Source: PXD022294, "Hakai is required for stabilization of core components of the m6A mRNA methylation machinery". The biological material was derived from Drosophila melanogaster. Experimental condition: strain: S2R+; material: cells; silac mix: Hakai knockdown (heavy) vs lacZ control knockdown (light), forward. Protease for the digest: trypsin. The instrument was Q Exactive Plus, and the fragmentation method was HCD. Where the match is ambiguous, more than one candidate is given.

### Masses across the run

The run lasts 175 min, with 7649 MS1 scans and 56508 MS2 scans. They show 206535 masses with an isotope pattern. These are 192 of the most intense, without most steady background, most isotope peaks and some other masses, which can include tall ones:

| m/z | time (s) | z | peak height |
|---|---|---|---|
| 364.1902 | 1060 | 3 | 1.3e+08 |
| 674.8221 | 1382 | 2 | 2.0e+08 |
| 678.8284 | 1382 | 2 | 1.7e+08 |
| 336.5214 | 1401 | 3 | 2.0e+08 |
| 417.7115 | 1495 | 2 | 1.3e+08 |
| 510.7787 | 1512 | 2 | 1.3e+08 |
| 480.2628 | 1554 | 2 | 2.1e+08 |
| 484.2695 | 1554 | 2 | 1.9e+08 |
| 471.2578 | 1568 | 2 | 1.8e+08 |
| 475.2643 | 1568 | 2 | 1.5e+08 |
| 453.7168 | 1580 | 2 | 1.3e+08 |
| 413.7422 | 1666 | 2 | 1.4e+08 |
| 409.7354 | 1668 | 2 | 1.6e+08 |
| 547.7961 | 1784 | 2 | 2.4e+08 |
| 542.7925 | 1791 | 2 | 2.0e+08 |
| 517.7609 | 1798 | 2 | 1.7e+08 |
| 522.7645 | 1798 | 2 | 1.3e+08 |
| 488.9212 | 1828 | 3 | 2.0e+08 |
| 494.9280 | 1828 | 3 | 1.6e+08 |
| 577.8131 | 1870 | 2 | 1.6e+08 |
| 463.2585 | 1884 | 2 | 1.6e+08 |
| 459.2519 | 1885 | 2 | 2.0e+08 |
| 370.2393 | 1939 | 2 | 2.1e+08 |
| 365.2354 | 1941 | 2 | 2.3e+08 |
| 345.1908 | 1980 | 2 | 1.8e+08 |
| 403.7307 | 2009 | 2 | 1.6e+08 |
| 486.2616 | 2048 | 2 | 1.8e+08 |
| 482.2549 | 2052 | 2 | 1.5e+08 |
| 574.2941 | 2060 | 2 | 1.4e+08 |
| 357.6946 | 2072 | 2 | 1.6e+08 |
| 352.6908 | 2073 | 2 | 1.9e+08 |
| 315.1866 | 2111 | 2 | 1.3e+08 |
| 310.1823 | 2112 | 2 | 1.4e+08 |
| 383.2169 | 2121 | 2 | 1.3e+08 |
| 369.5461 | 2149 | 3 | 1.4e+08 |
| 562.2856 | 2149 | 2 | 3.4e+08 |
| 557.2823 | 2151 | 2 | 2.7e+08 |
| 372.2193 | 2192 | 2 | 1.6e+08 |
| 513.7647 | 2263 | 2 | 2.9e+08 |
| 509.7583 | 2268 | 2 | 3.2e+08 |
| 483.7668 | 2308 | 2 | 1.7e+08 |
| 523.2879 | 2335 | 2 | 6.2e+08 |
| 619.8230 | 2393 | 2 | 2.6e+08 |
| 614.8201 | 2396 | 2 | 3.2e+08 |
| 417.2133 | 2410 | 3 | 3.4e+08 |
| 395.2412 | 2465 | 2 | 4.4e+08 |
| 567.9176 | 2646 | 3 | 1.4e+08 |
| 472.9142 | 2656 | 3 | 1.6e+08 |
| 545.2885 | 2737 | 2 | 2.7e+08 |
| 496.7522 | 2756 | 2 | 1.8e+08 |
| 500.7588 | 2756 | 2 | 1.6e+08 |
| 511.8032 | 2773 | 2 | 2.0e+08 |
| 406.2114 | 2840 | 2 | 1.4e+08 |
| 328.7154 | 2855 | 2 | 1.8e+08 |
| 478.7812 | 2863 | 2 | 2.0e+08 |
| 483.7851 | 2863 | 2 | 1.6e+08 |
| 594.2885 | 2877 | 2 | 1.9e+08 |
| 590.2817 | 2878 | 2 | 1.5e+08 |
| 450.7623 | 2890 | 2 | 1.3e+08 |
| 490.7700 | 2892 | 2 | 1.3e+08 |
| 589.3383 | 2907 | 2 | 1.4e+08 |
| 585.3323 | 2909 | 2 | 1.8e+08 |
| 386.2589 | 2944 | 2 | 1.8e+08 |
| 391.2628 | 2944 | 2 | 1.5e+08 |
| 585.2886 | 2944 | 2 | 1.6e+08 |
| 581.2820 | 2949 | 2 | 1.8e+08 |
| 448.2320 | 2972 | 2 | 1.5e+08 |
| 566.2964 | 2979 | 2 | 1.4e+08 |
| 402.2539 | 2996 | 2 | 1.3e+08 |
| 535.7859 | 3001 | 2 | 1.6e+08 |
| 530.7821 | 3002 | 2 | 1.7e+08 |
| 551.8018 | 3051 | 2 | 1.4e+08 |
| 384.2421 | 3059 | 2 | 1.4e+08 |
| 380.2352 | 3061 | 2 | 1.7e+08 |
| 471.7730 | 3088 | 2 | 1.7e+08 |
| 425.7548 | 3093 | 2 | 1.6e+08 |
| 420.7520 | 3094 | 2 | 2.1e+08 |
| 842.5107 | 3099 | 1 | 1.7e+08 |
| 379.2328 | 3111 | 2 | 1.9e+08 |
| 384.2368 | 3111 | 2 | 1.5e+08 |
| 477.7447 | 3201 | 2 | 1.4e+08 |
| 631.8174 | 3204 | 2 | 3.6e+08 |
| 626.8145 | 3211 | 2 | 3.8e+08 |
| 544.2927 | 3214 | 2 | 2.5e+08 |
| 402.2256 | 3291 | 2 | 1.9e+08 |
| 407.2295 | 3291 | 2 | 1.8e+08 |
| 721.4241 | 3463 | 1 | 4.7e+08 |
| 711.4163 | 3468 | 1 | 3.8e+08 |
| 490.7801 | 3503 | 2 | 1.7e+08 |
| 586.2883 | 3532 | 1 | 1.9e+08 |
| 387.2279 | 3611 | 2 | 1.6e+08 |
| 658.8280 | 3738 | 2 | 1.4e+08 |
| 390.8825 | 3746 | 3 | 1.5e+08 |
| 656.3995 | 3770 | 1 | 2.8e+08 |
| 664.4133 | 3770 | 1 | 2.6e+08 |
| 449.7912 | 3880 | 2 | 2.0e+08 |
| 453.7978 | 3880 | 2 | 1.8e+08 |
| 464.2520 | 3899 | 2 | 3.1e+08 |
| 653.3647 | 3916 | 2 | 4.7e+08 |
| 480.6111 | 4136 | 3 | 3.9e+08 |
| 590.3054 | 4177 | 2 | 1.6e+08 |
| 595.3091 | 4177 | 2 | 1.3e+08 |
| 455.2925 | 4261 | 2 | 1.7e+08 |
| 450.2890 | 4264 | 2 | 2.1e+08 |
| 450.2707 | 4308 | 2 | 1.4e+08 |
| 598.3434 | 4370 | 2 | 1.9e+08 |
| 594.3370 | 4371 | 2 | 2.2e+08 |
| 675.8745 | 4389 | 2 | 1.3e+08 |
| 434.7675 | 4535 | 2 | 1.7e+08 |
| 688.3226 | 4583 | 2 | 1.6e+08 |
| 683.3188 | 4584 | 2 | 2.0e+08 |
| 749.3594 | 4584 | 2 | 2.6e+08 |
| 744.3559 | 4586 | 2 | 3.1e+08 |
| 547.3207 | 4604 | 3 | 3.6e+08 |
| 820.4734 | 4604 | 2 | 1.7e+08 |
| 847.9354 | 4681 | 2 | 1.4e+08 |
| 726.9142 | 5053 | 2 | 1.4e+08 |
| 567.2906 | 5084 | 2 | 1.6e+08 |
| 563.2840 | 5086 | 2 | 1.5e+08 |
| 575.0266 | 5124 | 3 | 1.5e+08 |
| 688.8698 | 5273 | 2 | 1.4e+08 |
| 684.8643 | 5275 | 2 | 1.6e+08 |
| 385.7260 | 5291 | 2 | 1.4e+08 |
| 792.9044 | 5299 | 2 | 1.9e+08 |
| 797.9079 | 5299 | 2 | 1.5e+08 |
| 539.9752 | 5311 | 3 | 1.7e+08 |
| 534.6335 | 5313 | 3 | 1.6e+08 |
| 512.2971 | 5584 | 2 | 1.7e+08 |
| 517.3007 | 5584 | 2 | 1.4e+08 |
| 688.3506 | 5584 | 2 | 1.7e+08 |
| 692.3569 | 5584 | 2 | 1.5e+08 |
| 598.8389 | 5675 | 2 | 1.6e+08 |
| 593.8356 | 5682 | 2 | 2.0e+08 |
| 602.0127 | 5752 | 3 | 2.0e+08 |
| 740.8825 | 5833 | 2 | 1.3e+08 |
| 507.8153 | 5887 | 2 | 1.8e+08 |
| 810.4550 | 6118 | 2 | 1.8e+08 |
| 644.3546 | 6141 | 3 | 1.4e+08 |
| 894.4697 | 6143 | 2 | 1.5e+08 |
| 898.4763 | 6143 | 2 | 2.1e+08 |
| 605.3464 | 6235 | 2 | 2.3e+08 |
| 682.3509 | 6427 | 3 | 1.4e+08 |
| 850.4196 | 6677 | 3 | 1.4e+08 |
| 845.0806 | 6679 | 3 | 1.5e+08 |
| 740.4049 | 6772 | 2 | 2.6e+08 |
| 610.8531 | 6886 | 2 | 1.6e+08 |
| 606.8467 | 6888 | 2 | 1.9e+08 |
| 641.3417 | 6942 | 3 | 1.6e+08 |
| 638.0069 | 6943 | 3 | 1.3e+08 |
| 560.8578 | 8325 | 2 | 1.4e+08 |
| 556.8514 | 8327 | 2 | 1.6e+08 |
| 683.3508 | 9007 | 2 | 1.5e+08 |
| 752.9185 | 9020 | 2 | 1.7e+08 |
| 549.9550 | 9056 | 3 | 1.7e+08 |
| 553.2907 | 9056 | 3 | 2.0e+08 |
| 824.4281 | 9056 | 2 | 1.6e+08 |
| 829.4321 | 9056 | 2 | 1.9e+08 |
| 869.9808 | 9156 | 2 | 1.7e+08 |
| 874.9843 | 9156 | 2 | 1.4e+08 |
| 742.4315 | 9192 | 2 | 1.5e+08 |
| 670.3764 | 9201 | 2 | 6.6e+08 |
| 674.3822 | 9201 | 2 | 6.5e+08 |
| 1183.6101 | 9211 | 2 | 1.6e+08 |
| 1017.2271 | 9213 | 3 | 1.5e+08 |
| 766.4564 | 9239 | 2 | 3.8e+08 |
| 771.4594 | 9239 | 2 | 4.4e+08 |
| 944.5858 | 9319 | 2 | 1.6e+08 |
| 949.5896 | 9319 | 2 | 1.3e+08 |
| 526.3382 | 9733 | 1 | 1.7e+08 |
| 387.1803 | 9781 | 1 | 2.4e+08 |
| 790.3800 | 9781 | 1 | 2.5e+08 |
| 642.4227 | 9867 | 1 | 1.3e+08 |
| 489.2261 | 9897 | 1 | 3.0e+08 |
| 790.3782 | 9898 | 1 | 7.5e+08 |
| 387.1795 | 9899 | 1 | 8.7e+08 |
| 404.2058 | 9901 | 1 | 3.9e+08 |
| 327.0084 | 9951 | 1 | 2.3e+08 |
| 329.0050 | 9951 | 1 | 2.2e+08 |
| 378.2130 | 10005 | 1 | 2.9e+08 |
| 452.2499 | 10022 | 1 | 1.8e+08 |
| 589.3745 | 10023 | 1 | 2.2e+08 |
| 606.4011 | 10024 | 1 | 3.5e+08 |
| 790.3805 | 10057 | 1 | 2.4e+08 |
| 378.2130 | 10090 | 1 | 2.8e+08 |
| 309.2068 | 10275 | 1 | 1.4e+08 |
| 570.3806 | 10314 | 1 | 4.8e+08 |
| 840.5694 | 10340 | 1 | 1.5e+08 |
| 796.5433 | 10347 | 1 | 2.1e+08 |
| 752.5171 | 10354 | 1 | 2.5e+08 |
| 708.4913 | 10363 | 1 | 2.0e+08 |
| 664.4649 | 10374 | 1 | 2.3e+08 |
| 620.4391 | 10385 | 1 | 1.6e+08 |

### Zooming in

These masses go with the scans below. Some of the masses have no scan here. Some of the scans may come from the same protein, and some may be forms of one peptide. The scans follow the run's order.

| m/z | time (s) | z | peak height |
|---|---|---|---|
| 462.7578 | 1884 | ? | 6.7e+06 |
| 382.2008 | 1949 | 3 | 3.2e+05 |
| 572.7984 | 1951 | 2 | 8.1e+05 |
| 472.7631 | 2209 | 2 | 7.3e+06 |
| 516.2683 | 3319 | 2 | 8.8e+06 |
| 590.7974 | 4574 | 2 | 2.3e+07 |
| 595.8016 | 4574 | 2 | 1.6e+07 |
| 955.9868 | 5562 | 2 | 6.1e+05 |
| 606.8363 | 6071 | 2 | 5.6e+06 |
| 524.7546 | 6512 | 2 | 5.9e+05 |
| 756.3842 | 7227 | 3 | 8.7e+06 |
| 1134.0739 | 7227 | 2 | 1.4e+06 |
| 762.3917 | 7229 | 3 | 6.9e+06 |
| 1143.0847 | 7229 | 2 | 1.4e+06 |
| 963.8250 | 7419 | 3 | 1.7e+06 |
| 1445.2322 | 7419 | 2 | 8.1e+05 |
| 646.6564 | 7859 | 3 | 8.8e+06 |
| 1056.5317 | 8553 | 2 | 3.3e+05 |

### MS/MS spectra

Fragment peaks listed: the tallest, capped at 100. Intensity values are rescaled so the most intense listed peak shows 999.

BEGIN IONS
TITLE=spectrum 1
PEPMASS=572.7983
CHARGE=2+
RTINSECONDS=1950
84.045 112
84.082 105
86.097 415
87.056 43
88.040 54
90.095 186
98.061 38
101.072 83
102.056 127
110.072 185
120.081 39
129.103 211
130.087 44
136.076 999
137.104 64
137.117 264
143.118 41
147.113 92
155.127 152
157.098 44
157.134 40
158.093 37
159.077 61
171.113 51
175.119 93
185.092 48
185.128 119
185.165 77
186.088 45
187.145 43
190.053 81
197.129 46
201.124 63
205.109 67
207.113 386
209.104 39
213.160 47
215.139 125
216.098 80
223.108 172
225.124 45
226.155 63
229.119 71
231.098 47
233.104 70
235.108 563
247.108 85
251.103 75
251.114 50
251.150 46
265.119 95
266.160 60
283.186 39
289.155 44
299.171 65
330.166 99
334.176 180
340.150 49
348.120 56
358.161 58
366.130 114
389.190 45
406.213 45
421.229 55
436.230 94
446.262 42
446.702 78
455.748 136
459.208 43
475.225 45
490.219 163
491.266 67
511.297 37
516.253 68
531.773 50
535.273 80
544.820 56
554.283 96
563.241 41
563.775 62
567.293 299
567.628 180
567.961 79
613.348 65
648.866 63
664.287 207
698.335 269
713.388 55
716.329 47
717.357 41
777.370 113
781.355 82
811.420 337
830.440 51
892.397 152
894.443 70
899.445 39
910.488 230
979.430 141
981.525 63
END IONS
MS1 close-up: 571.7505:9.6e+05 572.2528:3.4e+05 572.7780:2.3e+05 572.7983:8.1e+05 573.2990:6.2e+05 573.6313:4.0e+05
Match: YAVLYNHEK(+8)
Reliability: 99%
Source protein: Splicing factor ESS-2 homolog (Es2, O44424)
Fragment assignments: 84.045 -> immonium E-H2O, 86.097 -> immonium L/I, 87.056 -> immonium N, 102.056 -> immonium E, 110.072 -> immonium H, 136.076 -> immonium Y, 137.117 -> y1-H2O, 155.127 -> y1, 207.113 -> a2, 235.108 -> b2, 266.160 -> y2-H2O, 334.176 -> b3, 406.213 -> y6²⁺, 421.229 -> y3, 455.748 -> y7²⁺, 491.266 -> y8²⁺, 535.273 -> y4, 698.335 -> y5, 811.420 -> y6, 910.488 -> y7, 981.525 -> y8

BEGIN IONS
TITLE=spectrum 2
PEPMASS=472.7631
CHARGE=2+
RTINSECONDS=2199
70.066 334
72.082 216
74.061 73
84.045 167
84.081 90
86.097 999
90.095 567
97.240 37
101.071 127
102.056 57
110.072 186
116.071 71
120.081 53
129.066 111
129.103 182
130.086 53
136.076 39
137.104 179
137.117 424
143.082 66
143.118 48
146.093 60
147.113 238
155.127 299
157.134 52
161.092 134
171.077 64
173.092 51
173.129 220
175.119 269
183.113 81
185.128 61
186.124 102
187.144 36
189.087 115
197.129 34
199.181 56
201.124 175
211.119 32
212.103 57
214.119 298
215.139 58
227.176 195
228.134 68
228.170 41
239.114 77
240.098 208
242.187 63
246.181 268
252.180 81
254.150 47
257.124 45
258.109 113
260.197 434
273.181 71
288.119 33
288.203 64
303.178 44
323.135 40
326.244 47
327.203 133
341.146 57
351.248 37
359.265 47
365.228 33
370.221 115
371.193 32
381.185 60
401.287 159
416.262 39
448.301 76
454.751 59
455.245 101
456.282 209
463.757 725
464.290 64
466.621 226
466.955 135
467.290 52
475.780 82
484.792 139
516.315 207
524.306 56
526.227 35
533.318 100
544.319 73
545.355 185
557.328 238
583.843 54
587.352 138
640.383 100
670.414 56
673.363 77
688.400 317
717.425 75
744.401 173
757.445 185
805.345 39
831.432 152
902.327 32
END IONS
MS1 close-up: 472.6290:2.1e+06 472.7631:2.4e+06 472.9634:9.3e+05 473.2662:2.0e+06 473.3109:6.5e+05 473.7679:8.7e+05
Match: LSAEQLQR
Reliability: 95%
Source protein: Splicing factor ESS-2 homolog (Es2, O44424)
Fragment assignments: 84.045 -> immonium E-H2O, 86.097 -> immonium L/I, 101.071 -> immonium Q, 102.056 -> immonium E, 173.129 -> a2, 175.119 -> y1, 183.113 -> b2-H2O, 201.124 -> b2, 254.150 -> b3-H2O, 288.119 -> int SAE, 303.178 -> y2, 371.193 -> int EQL, 416.262 -> y3, 463.757 -> p-H2O²⁺, 544.319 -> y4, 673.363 -> y5, 744.401 -> y6, 831.432 -> y7
Probable second peptide in the scan: QQTADLIR (2+, m/z 472.76): 257.124 -> b2, 288.203 -> y2, 401.287 -> y3, 516.315 -> y4, 587.352 -> y5, 688.400 -> y6

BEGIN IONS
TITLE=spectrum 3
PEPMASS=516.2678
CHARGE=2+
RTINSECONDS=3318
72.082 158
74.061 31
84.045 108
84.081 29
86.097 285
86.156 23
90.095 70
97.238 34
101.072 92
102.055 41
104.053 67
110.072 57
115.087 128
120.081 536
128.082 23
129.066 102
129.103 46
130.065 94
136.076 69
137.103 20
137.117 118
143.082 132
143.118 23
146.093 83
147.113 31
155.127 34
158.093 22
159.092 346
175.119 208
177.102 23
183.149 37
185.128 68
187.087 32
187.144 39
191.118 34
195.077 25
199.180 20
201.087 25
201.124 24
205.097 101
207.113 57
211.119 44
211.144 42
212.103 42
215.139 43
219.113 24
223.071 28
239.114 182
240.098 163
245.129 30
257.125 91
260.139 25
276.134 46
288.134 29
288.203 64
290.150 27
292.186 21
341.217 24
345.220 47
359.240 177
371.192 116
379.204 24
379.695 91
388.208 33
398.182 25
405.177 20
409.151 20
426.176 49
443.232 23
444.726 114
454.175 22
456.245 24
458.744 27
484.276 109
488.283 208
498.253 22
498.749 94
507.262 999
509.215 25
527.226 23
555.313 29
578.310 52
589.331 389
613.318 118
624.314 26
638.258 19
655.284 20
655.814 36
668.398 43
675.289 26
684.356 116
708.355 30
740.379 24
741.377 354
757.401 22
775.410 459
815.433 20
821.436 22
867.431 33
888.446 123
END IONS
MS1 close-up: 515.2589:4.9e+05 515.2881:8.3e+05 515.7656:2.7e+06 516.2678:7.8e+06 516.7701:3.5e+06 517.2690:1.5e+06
Match: QQWTEAIR
Reliability: 99%
Source protein: RAC serine/threonine-protein kinase (Akt, Q8INB9)
Fragment assignments: 74.061 -> immonium T, 84.045 -> immonium E-H2O, 86.097 -> immonium L/I, 101.072 -> a1, 102.055 -> immonium E, 158.093 -> y1-NH3, 159.092 -> immonium W, 175.119 -> y1, 185.128 -> int AI, 201.087 -> int EA, 239.114 -> b2-H2O, 240.098 -> b2-NH3, 257.125 -> b2, 260.139 -> int WT-CO, 288.134 -> int WT, 288.203 -> y2, 359.240 -> y3, 379.204 -> y6-H2O²⁺, 379.695 -> y6-NH3²⁺, 388.208 -> y6²⁺, 426.176 -> b3-NH3, 443.232 -> y7-H2O²⁺, 488.283 -> y4, 507.262 -> p-H2O²⁺, 527.226 -> b4-NH3, 589.331 -> y5, 655.284 -> b5-H2O, 757.401 -> y6-H2O, 775.410 -> y6

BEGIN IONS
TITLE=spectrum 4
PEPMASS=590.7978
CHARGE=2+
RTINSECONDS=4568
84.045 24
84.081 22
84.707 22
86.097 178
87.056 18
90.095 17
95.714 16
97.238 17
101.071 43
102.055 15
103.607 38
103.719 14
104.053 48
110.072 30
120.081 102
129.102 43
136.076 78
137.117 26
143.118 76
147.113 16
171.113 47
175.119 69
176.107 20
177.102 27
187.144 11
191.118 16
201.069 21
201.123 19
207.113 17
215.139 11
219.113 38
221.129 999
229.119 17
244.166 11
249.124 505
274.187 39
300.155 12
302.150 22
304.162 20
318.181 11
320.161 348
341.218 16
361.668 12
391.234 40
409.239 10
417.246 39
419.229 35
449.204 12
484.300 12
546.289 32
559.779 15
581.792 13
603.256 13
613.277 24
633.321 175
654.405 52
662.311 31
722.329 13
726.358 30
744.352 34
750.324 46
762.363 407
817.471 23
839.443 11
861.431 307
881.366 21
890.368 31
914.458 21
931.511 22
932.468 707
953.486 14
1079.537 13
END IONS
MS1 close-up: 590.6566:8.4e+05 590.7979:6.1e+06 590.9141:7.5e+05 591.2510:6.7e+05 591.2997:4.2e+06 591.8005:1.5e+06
Match: TFAVESELER
Reliability: 99%
Source protein: RAC serine/threonine-protein kinase (Akt, Q8INB9)
Fragment assignments: 84.045 -> immonium E-H2O, 86.097 -> immonium L/I, 102.055 -> immonium E, 120.081 -> immonium F, 143.118 -> int AV-CO, 171.113 -> int AV, 175.119 -> y1, 191.118 -> int FA-CO, 201.123 -> int VE-CO, 219.113 -> int FA, 221.129 -> a2, 229.119 -> int VE, 249.124 -> b2, 300.155 -> int AVE, 302.150 -> b3-H2O, 304.162 -> y2, 318.181 -> int FAV, 320.161 -> b3, 391.234 -> a4, 417.246 -> y3, 419.229 -> b4, 546.289 -> y4, 581.792 -> p-H2O²⁺, 633.321 -> y5, 744.352 -> y6-H2O, 762.363 -> y6, 861.431 -> y7, 914.458 -> y8-H2O, 932.468 -> y8, 1079.537 -> y9

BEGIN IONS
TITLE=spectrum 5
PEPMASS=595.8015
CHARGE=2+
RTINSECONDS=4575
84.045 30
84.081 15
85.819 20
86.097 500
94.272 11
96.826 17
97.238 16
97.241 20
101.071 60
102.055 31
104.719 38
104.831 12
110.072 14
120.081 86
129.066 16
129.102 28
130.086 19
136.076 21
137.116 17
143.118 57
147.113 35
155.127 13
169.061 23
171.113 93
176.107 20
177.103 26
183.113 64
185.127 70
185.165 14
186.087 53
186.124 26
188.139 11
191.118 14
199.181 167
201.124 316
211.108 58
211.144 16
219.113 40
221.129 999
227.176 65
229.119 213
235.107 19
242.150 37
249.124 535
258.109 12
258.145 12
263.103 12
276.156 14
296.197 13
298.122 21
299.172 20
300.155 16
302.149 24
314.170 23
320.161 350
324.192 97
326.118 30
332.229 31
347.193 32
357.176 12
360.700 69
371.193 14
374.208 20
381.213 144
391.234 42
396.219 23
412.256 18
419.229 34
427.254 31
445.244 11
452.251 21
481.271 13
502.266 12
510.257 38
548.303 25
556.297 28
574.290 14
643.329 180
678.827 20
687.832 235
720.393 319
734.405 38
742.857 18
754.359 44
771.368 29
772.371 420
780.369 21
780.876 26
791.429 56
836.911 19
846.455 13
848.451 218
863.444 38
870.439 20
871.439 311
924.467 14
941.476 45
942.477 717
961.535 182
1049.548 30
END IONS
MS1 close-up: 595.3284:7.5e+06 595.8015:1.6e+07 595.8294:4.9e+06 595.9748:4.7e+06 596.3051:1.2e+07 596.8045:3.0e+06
Compared with scan 4, this peptide measures about 10.01 Da heavier. The peaks in common include scan 4's b2, b3 and b4. Moved by the same mass: scan 4's y1 to 185.127, y2 to 314.170, y3 to 427.254, y4 to 556.297, y5 to 643.329.
Match: TFAVESELER(+10)
Reliability: 99%
Source protein: RAC serine/threonine-protein kinase (Akt, Q8INB9)
Fragment assignments: 84.045 -> immonium E-H2O, 86.097 -> immonium L/I, 102.055 -> immonium E, 120.081 -> immonium F, 143.118 -> int AV-CO, 171.113 -> int AV, 185.127 -> y1, 191.118 -> int FA-CO, 201.124 -> int VE-CO, 211.108 -> int VE-H2O, 219.113 -> int FA, 221.129 -> a2, 229.119 -> int VE, 249.124 -> b2, 300.155 -> int AVE, 302.149 -> b3-H2O, 314.170 -> y2, 320.161 -> b3, 391.234 -> a4, 419.229 -> b4, 427.254 -> y3, 556.297 -> y4, 643.329 -> y5, 754.359 -> y6-H2O, 772.371 -> y6, 871.439 -> y7, 924.467 -> y8-H2O, 942.477 -> y8

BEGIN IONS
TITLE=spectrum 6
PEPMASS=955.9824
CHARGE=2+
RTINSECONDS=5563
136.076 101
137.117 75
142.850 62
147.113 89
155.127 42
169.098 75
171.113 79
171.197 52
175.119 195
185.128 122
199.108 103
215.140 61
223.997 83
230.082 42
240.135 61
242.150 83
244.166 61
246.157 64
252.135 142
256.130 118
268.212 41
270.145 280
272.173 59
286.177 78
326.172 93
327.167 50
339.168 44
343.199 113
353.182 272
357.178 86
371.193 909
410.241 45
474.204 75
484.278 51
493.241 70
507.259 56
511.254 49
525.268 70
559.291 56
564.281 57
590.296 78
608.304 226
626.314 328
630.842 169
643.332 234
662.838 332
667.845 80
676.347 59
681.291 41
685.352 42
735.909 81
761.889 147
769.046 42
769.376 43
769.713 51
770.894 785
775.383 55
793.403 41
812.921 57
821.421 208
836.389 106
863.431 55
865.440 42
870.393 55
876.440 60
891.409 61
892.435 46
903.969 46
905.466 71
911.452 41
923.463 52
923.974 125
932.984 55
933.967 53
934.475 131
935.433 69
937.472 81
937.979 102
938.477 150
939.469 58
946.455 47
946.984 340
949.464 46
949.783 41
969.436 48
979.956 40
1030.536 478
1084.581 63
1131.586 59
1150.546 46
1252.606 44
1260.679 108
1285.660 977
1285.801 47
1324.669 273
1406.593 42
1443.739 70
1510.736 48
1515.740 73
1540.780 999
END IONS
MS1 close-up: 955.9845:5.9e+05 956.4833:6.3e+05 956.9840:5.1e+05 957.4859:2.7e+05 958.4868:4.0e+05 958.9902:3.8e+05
Match: TPATPGTPGTPGSLAMEVAR
Reliability: 90%
Source protein: Splicing factor ESS-2 homolog (Es2, O44424)
Fragment assignments: 169.098 -> int PA, 171.113 -> a2, 175.119 -> y1, 185.128 -> int LA, 199.108 -> b2, 242.150 -> a3, 246.157 -> y2, 252.135 -> b3-H2O, 256.130 -> int TPG, 270.145 -> b3, 327.167 -> int ATPG, 343.199 -> a4, 353.182 -> b4-H2O, 357.178 -> int TPGT, 371.193 -> b4, 507.259 -> b6-H2O, 511.254 -> int PGTPGT, 525.268 -> b6, 608.304 -> b7-H2O, 626.314 -> b7, 643.332 -> y13²⁺, 676.347 -> y6, 761.889 -> y16-H2O²⁺, 770.894 -> y16²⁺, 821.421 -> y17²⁺, 863.431 -> b10-H2O, 905.466 -> y19²⁺, 946.984 -> p-H2O²⁺, 1030.536 -> y10, 1131.586 -> y11, 1285.660 -> y13, 1443.739 -> y15, 1540.780 -> y16

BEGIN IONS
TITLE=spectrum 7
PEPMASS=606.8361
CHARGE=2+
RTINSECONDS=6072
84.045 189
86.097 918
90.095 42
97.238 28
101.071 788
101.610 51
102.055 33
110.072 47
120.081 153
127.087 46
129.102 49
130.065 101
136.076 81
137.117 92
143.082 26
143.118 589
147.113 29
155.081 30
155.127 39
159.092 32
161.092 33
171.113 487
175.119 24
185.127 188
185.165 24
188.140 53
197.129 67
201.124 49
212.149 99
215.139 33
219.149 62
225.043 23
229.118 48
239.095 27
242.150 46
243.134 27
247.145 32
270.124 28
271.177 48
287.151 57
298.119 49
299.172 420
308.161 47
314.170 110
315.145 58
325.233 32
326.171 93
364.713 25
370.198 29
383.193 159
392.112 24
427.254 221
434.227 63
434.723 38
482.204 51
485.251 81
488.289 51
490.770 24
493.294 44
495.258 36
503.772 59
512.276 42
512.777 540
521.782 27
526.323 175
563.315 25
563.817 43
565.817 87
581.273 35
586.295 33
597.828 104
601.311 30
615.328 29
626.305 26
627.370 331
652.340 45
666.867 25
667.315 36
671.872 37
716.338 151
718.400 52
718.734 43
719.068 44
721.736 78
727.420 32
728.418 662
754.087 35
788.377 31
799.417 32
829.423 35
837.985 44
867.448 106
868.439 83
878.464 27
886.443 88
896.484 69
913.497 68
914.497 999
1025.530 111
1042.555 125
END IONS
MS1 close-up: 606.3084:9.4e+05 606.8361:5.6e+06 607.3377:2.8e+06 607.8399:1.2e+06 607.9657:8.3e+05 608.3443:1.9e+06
Match: GLQWTTVIER(+10)
Reliability: 99%
Source protein: RAC serine/threonine-protein kinase (Akt, Q8INB9)
Fragment assignments: 84.045 -> immonium E-H2O, 86.097 -> immonium L/I, 101.071 -> immonium Q, 102.055 -> immonium E, 143.118 -> a2, 159.092 -> immonium W, 171.113 -> b2, 185.127 -> y1, 201.124 -> int TV, 215.139 -> int IE-CO, 242.150 -> int LQ, 243.134 -> int IE, 271.177 -> a3, 287.151 -> int QW-CO, 299.172 -> b3, 314.170 -> y2, 315.145 -> int QW, 364.713 -> y6²⁺, 427.254 -> y3, 485.251 -> b4, 512.777 -> y8-H2O²⁺, 521.782 -> y8²⁺, 526.323 -> y4, 586.295 -> b5, 597.828 -> p-H2O²⁺, 627.370 -> y5, 728.418 -> y6, 896.484 -> y7-H2O, 914.497 -> y7, 1025.530 -> y8-NH3, 1042.555 -> y8

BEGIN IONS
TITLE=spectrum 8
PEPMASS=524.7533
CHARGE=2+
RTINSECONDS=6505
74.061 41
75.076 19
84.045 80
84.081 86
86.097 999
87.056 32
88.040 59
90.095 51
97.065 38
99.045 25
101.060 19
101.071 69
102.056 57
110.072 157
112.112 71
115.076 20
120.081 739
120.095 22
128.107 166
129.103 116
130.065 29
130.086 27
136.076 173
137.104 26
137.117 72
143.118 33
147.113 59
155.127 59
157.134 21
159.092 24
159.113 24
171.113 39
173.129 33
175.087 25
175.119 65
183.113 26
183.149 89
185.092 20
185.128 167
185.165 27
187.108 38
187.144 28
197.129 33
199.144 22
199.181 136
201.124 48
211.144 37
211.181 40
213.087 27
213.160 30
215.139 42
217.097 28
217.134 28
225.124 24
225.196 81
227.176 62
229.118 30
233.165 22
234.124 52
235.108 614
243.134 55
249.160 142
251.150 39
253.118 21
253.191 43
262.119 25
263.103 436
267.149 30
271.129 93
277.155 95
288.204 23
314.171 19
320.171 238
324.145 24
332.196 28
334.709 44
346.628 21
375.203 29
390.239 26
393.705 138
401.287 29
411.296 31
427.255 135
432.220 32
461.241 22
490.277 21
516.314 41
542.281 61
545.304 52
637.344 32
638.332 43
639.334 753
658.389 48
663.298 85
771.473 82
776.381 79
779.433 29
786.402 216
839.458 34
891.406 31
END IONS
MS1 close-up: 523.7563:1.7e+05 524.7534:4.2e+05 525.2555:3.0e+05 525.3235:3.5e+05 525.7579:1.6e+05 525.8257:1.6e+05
Match: DFFPDLER(+10)
Reliability: 99%
Source protein: Splicing factor ESS-2 homolog (Es2, O44424)
Fragment assignments: 84.045 -> immonium E-H2O, 86.097 -> immonium L/I, 88.040 -> a1, 102.056 -> immonium E, 120.081 -> immonium F, 185.092 -> int PD-CO, 185.128 -> y1, 201.124 -> int DL-CO, 213.087 -> int PD, 215.139 -> int LE-CO, 225.124 -> int LE-H2O, 229.118 -> int DL, 235.108 -> a2, 243.134 -> int LE, 263.103 -> b2, 314.171 -> y2, 320.171 -> y5²⁺, 393.705 -> y6²⁺, 427.255 -> y3, 542.281 -> y4, 639.334 -> y5, 786.402 -> y6

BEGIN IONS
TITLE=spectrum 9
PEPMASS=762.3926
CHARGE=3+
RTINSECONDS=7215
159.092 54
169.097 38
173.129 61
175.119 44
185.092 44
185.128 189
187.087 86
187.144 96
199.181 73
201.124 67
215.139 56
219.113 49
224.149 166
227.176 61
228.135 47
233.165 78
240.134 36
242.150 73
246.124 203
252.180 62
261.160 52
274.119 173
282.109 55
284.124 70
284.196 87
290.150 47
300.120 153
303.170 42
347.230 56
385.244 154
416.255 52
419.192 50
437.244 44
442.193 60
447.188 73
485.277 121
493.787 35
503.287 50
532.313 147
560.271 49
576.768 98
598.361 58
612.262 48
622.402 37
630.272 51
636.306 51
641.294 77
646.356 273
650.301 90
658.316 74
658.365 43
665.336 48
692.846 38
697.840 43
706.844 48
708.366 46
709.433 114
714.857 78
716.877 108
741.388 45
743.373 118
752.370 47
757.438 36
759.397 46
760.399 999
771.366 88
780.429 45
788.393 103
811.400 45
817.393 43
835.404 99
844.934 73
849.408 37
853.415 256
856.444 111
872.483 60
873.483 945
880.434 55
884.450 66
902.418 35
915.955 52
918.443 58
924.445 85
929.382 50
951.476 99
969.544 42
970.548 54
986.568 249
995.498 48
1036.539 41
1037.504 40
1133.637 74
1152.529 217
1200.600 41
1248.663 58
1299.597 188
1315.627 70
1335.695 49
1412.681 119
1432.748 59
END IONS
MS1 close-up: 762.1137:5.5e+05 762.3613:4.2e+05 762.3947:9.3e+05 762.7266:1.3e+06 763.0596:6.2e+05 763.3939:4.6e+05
Match: SK(+8)PADSASTPSDFLLNNFTVR(+10)
Reliability: 99%
Source protein: RAC serine/threonine-protein kinase (Akt, Q8INB9)
Fragment assignments: 169.097 -> int PA, 173.129 -> int TV-CO, 185.092 -> int PS, 185.128 -> y1, 199.181 -> int LL-CO, 201.124 -> int TV, 224.149 -> b2, 227.176 -> int LL, 228.135 -> int LN, 233.165 -> int FL-CO, 261.160 -> int FL, 282.109 -> int PSD-H2O, 284.124 -> int PAD, 284.196 -> y2, 300.120 -> int PSD, 385.244 -> y3, 437.244 -> y7²⁺, 442.193 -> int PADSA, 447.188 -> int PSDF, 485.277 -> y8-NH3²⁺, 493.787 -> y8²⁺, 532.313 -> y4, 560.271 -> int PSDFL, 576.768 -> b12²⁺, 641.294 -> b13-H2O²⁺, 646.356 -> y5, 650.301 -> b13²⁺, 665.336 -> b7, 697.840 -> b14-H2O²⁺, 706.844 -> b14²⁺, 708.366 -> y12-NH3²⁺, 716.877 -> y12²⁺, 743.373 -> y6-NH3, 752.370 -> b8, 760.399 -> y6, 811.400 -> b16-H2O²⁺, 835.404 -> b9-H2O, 853.415 -> b9, 873.483 -> y7, 969.544 -> y8-NH3, 986.568 -> y8, 1037.504 -> b11, 1133.637 -> y9, 1152.529 -> b12, 1248.663 -> y10, 1299.597 -> b13, 1335.695 -> y11, 1412.681 -> b14, 1432.748 -> y12

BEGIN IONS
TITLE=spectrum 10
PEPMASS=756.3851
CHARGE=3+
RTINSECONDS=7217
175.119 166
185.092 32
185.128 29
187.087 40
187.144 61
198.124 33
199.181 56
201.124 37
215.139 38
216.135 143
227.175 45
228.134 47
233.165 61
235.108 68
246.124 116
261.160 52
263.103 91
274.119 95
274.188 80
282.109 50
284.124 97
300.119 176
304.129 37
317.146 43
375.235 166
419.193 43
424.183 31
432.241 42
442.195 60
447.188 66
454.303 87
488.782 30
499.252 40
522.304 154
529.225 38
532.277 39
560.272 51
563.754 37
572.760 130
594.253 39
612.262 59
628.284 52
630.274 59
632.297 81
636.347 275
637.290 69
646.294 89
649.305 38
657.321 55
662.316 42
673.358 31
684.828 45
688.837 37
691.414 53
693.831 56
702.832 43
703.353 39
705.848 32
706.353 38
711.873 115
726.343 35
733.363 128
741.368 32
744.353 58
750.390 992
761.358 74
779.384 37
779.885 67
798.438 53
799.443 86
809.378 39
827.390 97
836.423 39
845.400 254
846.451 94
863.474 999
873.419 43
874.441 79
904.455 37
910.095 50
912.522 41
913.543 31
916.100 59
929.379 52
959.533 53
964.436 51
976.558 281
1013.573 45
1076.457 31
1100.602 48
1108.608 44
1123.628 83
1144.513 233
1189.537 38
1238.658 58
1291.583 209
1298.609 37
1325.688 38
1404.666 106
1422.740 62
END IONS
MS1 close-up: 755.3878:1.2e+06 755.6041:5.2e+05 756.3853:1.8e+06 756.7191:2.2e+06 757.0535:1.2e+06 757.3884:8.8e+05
Match: SKPADSASTPSDFLLNNFTVR
Reliability: 99%
Source protein: RAC serine/threonine-protein kinase (Akt, Q8INB9)
Fragment assignments: 175.119 -> y1, 185.092 -> int PS, 198.124 -> b2-H2O, 199.181 -> int LL-CO, 201.124 -> int TV, 216.135 -> b2, 227.175 -> int LL, 228.134 -> int LN, 233.165 -> int FL-CO, 235.108 -> int DF-CO, 261.160 -> int FL, 263.103 -> int DF, 274.188 -> y2, 282.109 -> int PSD-H2O, 284.124 -> int PAD, 300.119 -> int PSD, 375.235 -> y3, 432.241 -> y7²⁺, 442.195 -> int PADSA, 447.188 -> int PSDF, 488.782 -> y8²⁺, 499.252 -> b5, 522.304 -> y4, 529.225 -> int PADSAS, 560.272 -> int PSDFL, 563.754 -> b12-H2O²⁺, 572.760 -> b12²⁺, 636.347 -> y5, 637.290 -> b13-H2O²⁺, 646.294 -> b13²⁺, 657.321 -> b7, 673.358 -> int PSDFLL, 693.831 -> b14-H2O²⁺, 702.832 -> b14²⁺, 703.353 -> y12-NH3²⁺, 711.873 -> y12²⁺, 726.343 -> b8-H2O, 733.363 -> y6-NH3, 744.353 -> b8, 750.390 -> y6, 827.390 -> b9-H2O, 845.400 -> b9, 846.451 -> y7-NH3, 863.474 -> y7, 873.419 -> b17²⁺, 959.533 -> y8-NH3, 976.558 -> y8, 1123.628 -> y9, 1144.513 -> b12, 1238.658 -> y10, 1291.583 -> b13, 1325.688 -> y11, 1404.666 -> b14, 1422.740 -> y12

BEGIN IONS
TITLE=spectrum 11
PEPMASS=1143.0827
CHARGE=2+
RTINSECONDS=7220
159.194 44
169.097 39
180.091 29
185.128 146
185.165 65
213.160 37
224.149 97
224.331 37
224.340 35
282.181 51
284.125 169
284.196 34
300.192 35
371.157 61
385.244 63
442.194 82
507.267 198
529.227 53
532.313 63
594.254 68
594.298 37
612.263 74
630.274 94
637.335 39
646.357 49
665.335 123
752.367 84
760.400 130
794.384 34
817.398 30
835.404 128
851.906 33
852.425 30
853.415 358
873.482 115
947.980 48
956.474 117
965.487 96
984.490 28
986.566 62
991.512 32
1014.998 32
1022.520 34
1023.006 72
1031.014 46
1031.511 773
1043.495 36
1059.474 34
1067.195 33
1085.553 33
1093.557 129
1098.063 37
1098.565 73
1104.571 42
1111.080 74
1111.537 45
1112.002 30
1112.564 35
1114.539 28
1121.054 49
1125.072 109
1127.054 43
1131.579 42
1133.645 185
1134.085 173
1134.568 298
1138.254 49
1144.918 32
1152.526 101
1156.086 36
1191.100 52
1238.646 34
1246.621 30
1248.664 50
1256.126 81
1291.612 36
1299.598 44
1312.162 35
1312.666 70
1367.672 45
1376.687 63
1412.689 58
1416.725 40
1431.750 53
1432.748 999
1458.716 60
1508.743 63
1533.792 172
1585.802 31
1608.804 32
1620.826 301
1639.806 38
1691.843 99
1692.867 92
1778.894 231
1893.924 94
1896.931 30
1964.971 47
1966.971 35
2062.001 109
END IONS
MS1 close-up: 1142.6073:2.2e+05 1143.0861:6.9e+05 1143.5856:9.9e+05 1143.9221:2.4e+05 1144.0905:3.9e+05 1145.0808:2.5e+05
Same neutral mass as scan 9, at another charge and at about the same time. Shared peaks include that scan's y4, y5, y6, y7, y8, y9, y10 and y12.
Match: SK(+8)PADSASTPSDFLLNNFTVR(+10)
Reliability: 99%
Source protein: RAC serine/threonine-protein kinase (Akt, Q8INB9)
Fragment assignments: 169.097 -> int PA, 185.128 -> y1, 224.149 -> b2, 284.125 -> int PAD, 284.196 -> y2, 371.157 -> int PADS, 385.244 -> y3, 442.194 -> int PADSA, 507.267 -> b5, 529.227 -> int PADSAS, 532.313 -> y4, 594.298 -> b6, 646.357 -> y5, 665.335 -> b7, 752.367 -> b8, 760.400 -> y6, 835.404 -> b9-H2O, 853.415 -> b9, 873.482 -> y7, 986.566 -> y8, 1023.006 -> y19-NH3²⁺, 1031.511 -> y19²⁺, 1133.645 -> y9, 1134.085 -> p-H2O²⁺, 1134.568 -> p-NH3²⁺, 1152.526 -> b12, 1248.664 -> y10, 1299.598 -> b13, 1412.689 -> b14, 1432.748 -> y12, 1508.743 -> b15-NH3, 1533.792 -> y13, 1620.826 -> y14, 1639.806 -> b16, 1778.894 -> y16, 1893.924 -> y17, 1964.971 -> y18, 2062.001 -> y19

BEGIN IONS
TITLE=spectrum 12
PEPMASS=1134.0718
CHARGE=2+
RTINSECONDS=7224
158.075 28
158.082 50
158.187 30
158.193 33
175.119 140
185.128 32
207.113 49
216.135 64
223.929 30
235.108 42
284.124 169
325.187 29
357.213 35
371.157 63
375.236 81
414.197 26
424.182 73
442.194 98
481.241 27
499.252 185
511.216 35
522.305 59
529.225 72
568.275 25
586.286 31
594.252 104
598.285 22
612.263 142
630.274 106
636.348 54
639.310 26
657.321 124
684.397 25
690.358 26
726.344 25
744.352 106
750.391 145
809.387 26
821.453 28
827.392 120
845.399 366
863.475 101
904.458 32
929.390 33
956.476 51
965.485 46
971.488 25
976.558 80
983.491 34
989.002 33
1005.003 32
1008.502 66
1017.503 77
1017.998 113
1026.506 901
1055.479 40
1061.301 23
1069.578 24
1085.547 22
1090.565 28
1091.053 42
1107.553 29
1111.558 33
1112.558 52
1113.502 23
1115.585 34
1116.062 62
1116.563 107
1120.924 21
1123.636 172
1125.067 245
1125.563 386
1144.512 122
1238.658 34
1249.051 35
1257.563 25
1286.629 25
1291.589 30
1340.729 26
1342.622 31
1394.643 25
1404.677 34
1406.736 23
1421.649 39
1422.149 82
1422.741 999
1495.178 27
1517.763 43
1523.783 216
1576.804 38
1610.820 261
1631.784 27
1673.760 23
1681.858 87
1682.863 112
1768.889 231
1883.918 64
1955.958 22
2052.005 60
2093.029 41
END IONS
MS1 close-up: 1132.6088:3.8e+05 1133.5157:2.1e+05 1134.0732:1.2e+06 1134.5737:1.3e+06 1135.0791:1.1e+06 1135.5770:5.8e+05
Same neutral mass as scan 10, at another charge and at about the same time. Shared peaks include that scan's y4, y5, y6, y7, y8, y9, y10 and y12.
Match: SKPADSASTPSDFLLNNFTVR
Reliability: 99%
Source protein: RAC serine/threonine-protein kinase (Akt, Q8INB9)
Fragment assignments: 175.119 -> y1, 216.135 -> b2, 284.124 -> int PAD, 371.157 -> int PADS, 375.236 -> y3, 442.194 -> int PADSA, 481.241 -> b5-H2O, 499.252 -> b5, 522.305 -> y4, 529.225 -> int PADSAS, 568.275 -> b6-H2O, 586.286 -> b6, 636.348 -> y5, 639.310 -> b7-H2O, 657.321 -> b7, 726.344 -> b8-H2O, 744.352 -> b8, 750.391 -> y6, 827.392 -> b9-H2O, 845.399 -> b9, 863.475 -> y7, 976.558 -> y8, 1017.503 -> y19-H2O²⁺, 1017.998 -> y19-NH3²⁺, 1026.506 -> y19²⁺, 1090.565 -> y20²⁺, 1123.636 -> y9, 1125.067 -> p-H2O²⁺, 1125.563 -> p-NH3²⁺, 1144.512 -> b12, 1238.658 -> y10, 1291.589 -> b13, 1404.677 -> b14, 1422.741 -> y12, 1517.763 -> b15, 1523.783 -> y13, 1610.820 -> y14, 1631.784 -> b16, 1681.858 -> y15, 1682.863 -> y15 iso1, 1768.889 -> y16, 1883.918 -> y17, 2052.005 -> y19, 2093.029 -> b20

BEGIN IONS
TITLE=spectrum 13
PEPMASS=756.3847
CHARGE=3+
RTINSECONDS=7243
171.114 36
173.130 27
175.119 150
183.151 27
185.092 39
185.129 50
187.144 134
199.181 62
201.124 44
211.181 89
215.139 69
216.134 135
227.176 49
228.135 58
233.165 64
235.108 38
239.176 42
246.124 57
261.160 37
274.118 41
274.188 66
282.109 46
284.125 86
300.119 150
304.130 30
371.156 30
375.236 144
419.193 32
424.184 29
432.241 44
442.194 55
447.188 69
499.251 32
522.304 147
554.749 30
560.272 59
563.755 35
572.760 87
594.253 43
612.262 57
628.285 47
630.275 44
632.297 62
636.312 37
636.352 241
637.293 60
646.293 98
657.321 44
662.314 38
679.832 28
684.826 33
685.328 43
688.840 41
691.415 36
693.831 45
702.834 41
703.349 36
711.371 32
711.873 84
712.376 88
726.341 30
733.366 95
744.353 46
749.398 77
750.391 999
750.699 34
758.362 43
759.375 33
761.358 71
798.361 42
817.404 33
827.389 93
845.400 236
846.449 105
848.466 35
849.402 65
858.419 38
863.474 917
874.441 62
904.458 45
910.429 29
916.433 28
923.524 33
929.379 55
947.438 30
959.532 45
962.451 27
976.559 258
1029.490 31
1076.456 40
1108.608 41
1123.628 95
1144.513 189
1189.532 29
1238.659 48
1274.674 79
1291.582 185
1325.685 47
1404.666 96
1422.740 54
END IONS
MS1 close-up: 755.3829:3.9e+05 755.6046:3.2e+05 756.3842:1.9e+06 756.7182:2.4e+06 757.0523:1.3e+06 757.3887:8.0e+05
The same precursor as scan 10 and at about the same time. The peaks in common include that scan's y7, y7²⁺, y8, y9, y10, y11, y12 and y12²⁺.
Match: SKPADSASTPSDFLLNNFTVR
Reliability: 99%
Source protein: RAC serine/threonine-protein kinase (Akt, Q8INB9)
Fragment assignments: 173.130 -> int TV-CO, 175.119 -> y1, 185.092 -> int PS, 199.181 -> int LL-CO, 201.124 -> int TV, 216.134 -> b2, 227.176 -> int LL, 228.135 -> int LN, 233.165 -> int FL-CO, 261.160 -> int FL, 274.188 -> y2, 282.109 -> int PSD-H2O, 284.125 -> int PAD, 300.119 -> int PSD, 371.156 -> int PADS, 375.236 -> y3, 432.241 -> y7²⁺, 442.194 -> int PADSA, 447.188 -> int PSDF, 499.251 -> b5, 522.304 -> y4, 560.272 -> int PSDFL, 563.755 -> b12-H2O²⁺, 572.760 -> b12²⁺, 636.352 -> y5, 637.293 -> b13-H2O²⁺, 646.293 -> b13²⁺, 657.321 -> b7, 693.831 -> b14-H2O²⁺, 702.834 -> b14²⁺, 711.873 -> y12²⁺, 712.376 -> y12²⁺ iso1, 726.341 -> b8-H2O, 733.366 -> y6-NH3, 744.353 -> b8, 750.391 -> y6, 759.375 -> b15²⁺, 817.404 -> a9, 827.389 -> b9-H2O, 845.400 -> b9, 846.449 -> y7-NH3, 863.474 -> y7, 959.532 -> y8-NH3, 976.559 -> y8, 1029.490 -> b11, 1123.628 -> y9, 1144.513 -> b12, 1238.659 -> y10, 1291.582 -> b13, 1325.685 -> y11, 1404.666 -> b14, 1422.740 -> y12

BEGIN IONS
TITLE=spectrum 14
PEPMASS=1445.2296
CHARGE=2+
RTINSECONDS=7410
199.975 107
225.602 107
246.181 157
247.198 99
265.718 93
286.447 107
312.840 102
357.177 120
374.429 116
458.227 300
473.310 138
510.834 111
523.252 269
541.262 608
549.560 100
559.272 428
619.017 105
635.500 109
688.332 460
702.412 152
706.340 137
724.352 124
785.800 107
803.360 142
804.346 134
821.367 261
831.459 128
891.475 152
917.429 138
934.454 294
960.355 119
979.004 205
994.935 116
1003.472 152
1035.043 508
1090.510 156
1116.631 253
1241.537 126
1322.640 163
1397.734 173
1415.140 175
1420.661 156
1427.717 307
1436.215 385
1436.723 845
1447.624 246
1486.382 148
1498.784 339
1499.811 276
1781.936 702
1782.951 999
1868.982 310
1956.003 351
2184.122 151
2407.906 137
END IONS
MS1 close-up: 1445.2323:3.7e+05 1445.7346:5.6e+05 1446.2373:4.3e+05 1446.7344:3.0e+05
Match: (ac)-SINTTFDLSSPSVTSGHALTEQTQVVK
Reliability: 99%
Source protein: RAC serine/threonine-protein kinase (Akt, Q8INB9)
Fragment assignments: 246.181 -> y2, 357.177 -> b3, 458.227 -> b4, 473.310 -> y4, 541.262 -> b5-H2O, 559.272 -> b5, 688.332 -> b6-H2O, 702.412 -> y6, 706.340 -> b6, 803.360 -> b7-H2O, 804.346 -> b7-NH3, 821.367 -> b7, 831.459 -> y7, 891.475 -> y17²⁺, 917.429 -> b8-NH3, 934.454 -> b8, 1003.472 -> b9-H2O, 1035.043 -> y20²⁺, 1090.510 -> b10-H2O, 1116.631 -> y10, 1322.640 -> b25²⁺, 1397.734 -> y13, 1436.215 -> p-H2O²⁺, 1436.723 -> p-NH3²⁺, 1498.784 -> y14, 1781.936 -> y17, 1782.951 -> y17 iso1, 1868.982 -> y18, 1956.003 -> y19, 2184.122 -> y21

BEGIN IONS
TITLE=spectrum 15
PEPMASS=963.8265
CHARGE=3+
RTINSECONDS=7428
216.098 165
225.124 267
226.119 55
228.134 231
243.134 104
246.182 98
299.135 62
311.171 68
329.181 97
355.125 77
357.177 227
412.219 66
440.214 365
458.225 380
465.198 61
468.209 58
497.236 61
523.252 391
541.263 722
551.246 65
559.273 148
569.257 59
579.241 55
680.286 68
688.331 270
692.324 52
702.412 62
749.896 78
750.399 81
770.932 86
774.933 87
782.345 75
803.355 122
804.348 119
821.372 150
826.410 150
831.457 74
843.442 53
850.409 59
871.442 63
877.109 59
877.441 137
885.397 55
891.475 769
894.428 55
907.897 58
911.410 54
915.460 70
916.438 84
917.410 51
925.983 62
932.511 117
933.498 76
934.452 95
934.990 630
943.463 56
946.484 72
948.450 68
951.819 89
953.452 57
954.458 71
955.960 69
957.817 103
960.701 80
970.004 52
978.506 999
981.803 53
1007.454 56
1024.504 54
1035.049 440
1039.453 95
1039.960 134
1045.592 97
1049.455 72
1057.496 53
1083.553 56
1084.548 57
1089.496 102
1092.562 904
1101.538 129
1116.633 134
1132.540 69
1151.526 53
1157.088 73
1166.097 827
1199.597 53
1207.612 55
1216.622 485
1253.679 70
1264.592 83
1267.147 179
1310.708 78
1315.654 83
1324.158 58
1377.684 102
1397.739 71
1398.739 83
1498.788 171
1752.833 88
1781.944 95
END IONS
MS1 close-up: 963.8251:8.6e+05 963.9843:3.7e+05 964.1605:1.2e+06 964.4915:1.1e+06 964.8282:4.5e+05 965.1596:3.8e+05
The same neutral mass as scan 14, at another charge and at about the same time. Shared peaks include that scan's y6, y7, y10, y13, y14, y17, y17²⁺ and y20²⁺.
Match: (ac)-SINTTFDLSSPSVTSGHALTEQTQVVK
Reliability: 99%
Source protein: RAC serine/threonine-protein kinase (Akt, Q8INB9)
Fragment assignments: 216.098 -> int NT, 225.124 -> b2-H2O, 228.134 -> int IN, 243.134 -> b2, 246.182 -> y2, 329.181 -> a3, 357.177 -> b3, 440.214 -> b4-H2O, 458.225 -> b4, 465.198 -> int TTFD, 541.263 -> b5-H2O, 559.273 -> b5, 688.331 -> b6-H2O, 702.412 -> y6, 749.896 -> y14²⁺, 750.399 -> y14²⁺ iso1, 803.355 -> b7-H2O, 804.348 -> b7-NH3, 821.372 -> b7, 831.457 -> y7, 891.475 -> y17²⁺, 916.438 -> b8-H2O, 925.983 -> y18-H2O²⁺, 932.511 -> y8, 934.452 -> b8, 934.990 -> y18²⁺, 957.817 -> p-H2O³⁺, 978.506 -> y19²⁺, 1035.049 -> y20²⁺, 1045.592 -> y9, 1083.553 -> y21-H2O²⁺, 1092.562 -> y21²⁺, 1116.633 -> y10, 1157.088 -> y22-H2O²⁺, 1166.097 -> y22²⁺, 1207.612 -> y23-H2O²⁺, 1216.622 -> y23²⁺, 1253.679 -> y11, 1264.592 -> b24-NH3²⁺, 1267.147 -> y24²⁺, 1310.708 -> y12, 1315.654 -> y25-NH3²⁺, 1324.158 -> y25²⁺, 1397.739 -> y13, 1398.739 -> y13 iso1, 1498.788 -> y14, 1781.944 -> y17

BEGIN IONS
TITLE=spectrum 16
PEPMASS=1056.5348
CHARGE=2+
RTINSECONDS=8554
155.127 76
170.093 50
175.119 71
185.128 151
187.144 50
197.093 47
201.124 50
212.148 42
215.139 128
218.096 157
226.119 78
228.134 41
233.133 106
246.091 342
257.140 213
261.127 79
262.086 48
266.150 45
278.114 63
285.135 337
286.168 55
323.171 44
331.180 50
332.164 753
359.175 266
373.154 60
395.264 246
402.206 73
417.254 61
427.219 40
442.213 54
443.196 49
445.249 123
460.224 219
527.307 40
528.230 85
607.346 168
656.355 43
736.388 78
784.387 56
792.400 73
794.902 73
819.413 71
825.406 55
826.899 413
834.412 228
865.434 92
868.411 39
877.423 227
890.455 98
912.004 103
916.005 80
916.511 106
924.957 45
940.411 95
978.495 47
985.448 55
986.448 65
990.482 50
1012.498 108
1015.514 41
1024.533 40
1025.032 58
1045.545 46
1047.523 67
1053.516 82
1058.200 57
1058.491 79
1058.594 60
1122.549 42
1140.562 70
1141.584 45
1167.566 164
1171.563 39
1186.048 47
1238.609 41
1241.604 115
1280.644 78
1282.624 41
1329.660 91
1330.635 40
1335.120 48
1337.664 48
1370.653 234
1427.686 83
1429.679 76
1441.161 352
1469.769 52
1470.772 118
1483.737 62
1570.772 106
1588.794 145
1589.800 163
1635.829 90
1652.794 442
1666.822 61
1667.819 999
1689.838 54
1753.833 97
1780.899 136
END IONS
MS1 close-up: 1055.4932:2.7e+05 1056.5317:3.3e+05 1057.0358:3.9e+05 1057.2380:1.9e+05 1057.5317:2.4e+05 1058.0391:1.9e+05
Match: ALM(ox)LPSIETQFEEPDPLR(+10)
Reliability: 99%
Source protein: Splicing factor ESS-2 homolog (Es2, O44424)
Fragment assignments: 185.128 -> b2, 332.164 -> b3, 395.264 -> y3, 417.254 -> a4, 427.219 -> int PSIE, 445.249 -> b4, 607.346 -> y5, 736.388 -> y6, 825.406 -> y14-H2O²⁺, 834.412 -> y14²⁺, 865.434 -> y7, 1012.498 -> y8, 1024.533 -> p-CH4SO²⁺, 1025.032 -> p-CH4SO²⁺ iso1, 1047.523 -> p-H2O²⁺, 1122.549 -> y9-H2O, 1140.562 -> y9, 1241.604 -> y10, 1370.653 -> y11, 1483.737 -> y12, 1570.772 -> y13, 1667.819 -> y14, 1780.899 -> y15

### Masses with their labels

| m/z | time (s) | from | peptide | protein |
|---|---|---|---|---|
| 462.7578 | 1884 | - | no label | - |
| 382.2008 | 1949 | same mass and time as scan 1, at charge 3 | YAVLYNHEK(+8) | Es2 |
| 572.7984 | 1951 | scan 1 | YAVLYNHEK(+8) | Es2 |
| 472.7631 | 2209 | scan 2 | LSAEQLQR | Es2 |
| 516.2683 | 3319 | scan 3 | QQWTEAIR | Akt |
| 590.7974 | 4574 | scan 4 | TFAVESELER | Akt |
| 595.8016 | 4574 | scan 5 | TFAVESELER(+10) | Akt |
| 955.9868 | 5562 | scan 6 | TPATPGTPGTPGSLAMEVAR | Es2 |
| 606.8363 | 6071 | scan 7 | GLQWTTVIER(+10) | Akt |
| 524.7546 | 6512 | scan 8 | DFFPDLER(+10) | Es2 |
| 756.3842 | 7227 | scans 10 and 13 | SKPADSASTPSDFLLNNFTVR | Akt |
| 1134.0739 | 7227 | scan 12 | SKPADSASTPSDFLLNNFTVR | Akt |
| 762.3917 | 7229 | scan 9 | SK(+8)PADSASTPSDFLLNNFTVR(+10) | Akt |
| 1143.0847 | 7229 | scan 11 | SK(+8)PADSASTPSDFLLNNFTVR(+10) | Akt |
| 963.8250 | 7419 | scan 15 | (ac)-SINTTFDLSSPSVTSGHALTEQTQVVK | Akt |
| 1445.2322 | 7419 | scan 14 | (ac)-SINTTFDLSSPSVTSGHALTEQTQVVK | Akt |
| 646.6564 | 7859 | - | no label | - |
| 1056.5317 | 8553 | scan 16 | ALM(ox)LPSIETQFEEPDPLR(+10) | Es2 |

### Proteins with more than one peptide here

- Scans 1, 2, 6, 8 and 16: 5 peptides of Splicing factor ESS-2 homolog (Es2, O44424). These scans cover residues 7-26, 67-74 and 199-233 of its 501 residues.
- Scans 3, 4, 5, 7, 9, 10, 11, 12, 13, 14 and 15: 5 peptides of RAC serine/threonine-protein kinase (Akt, Q8INB9). These scans cover residues 83-109, 141-161 and 180-207 of its 611 residues.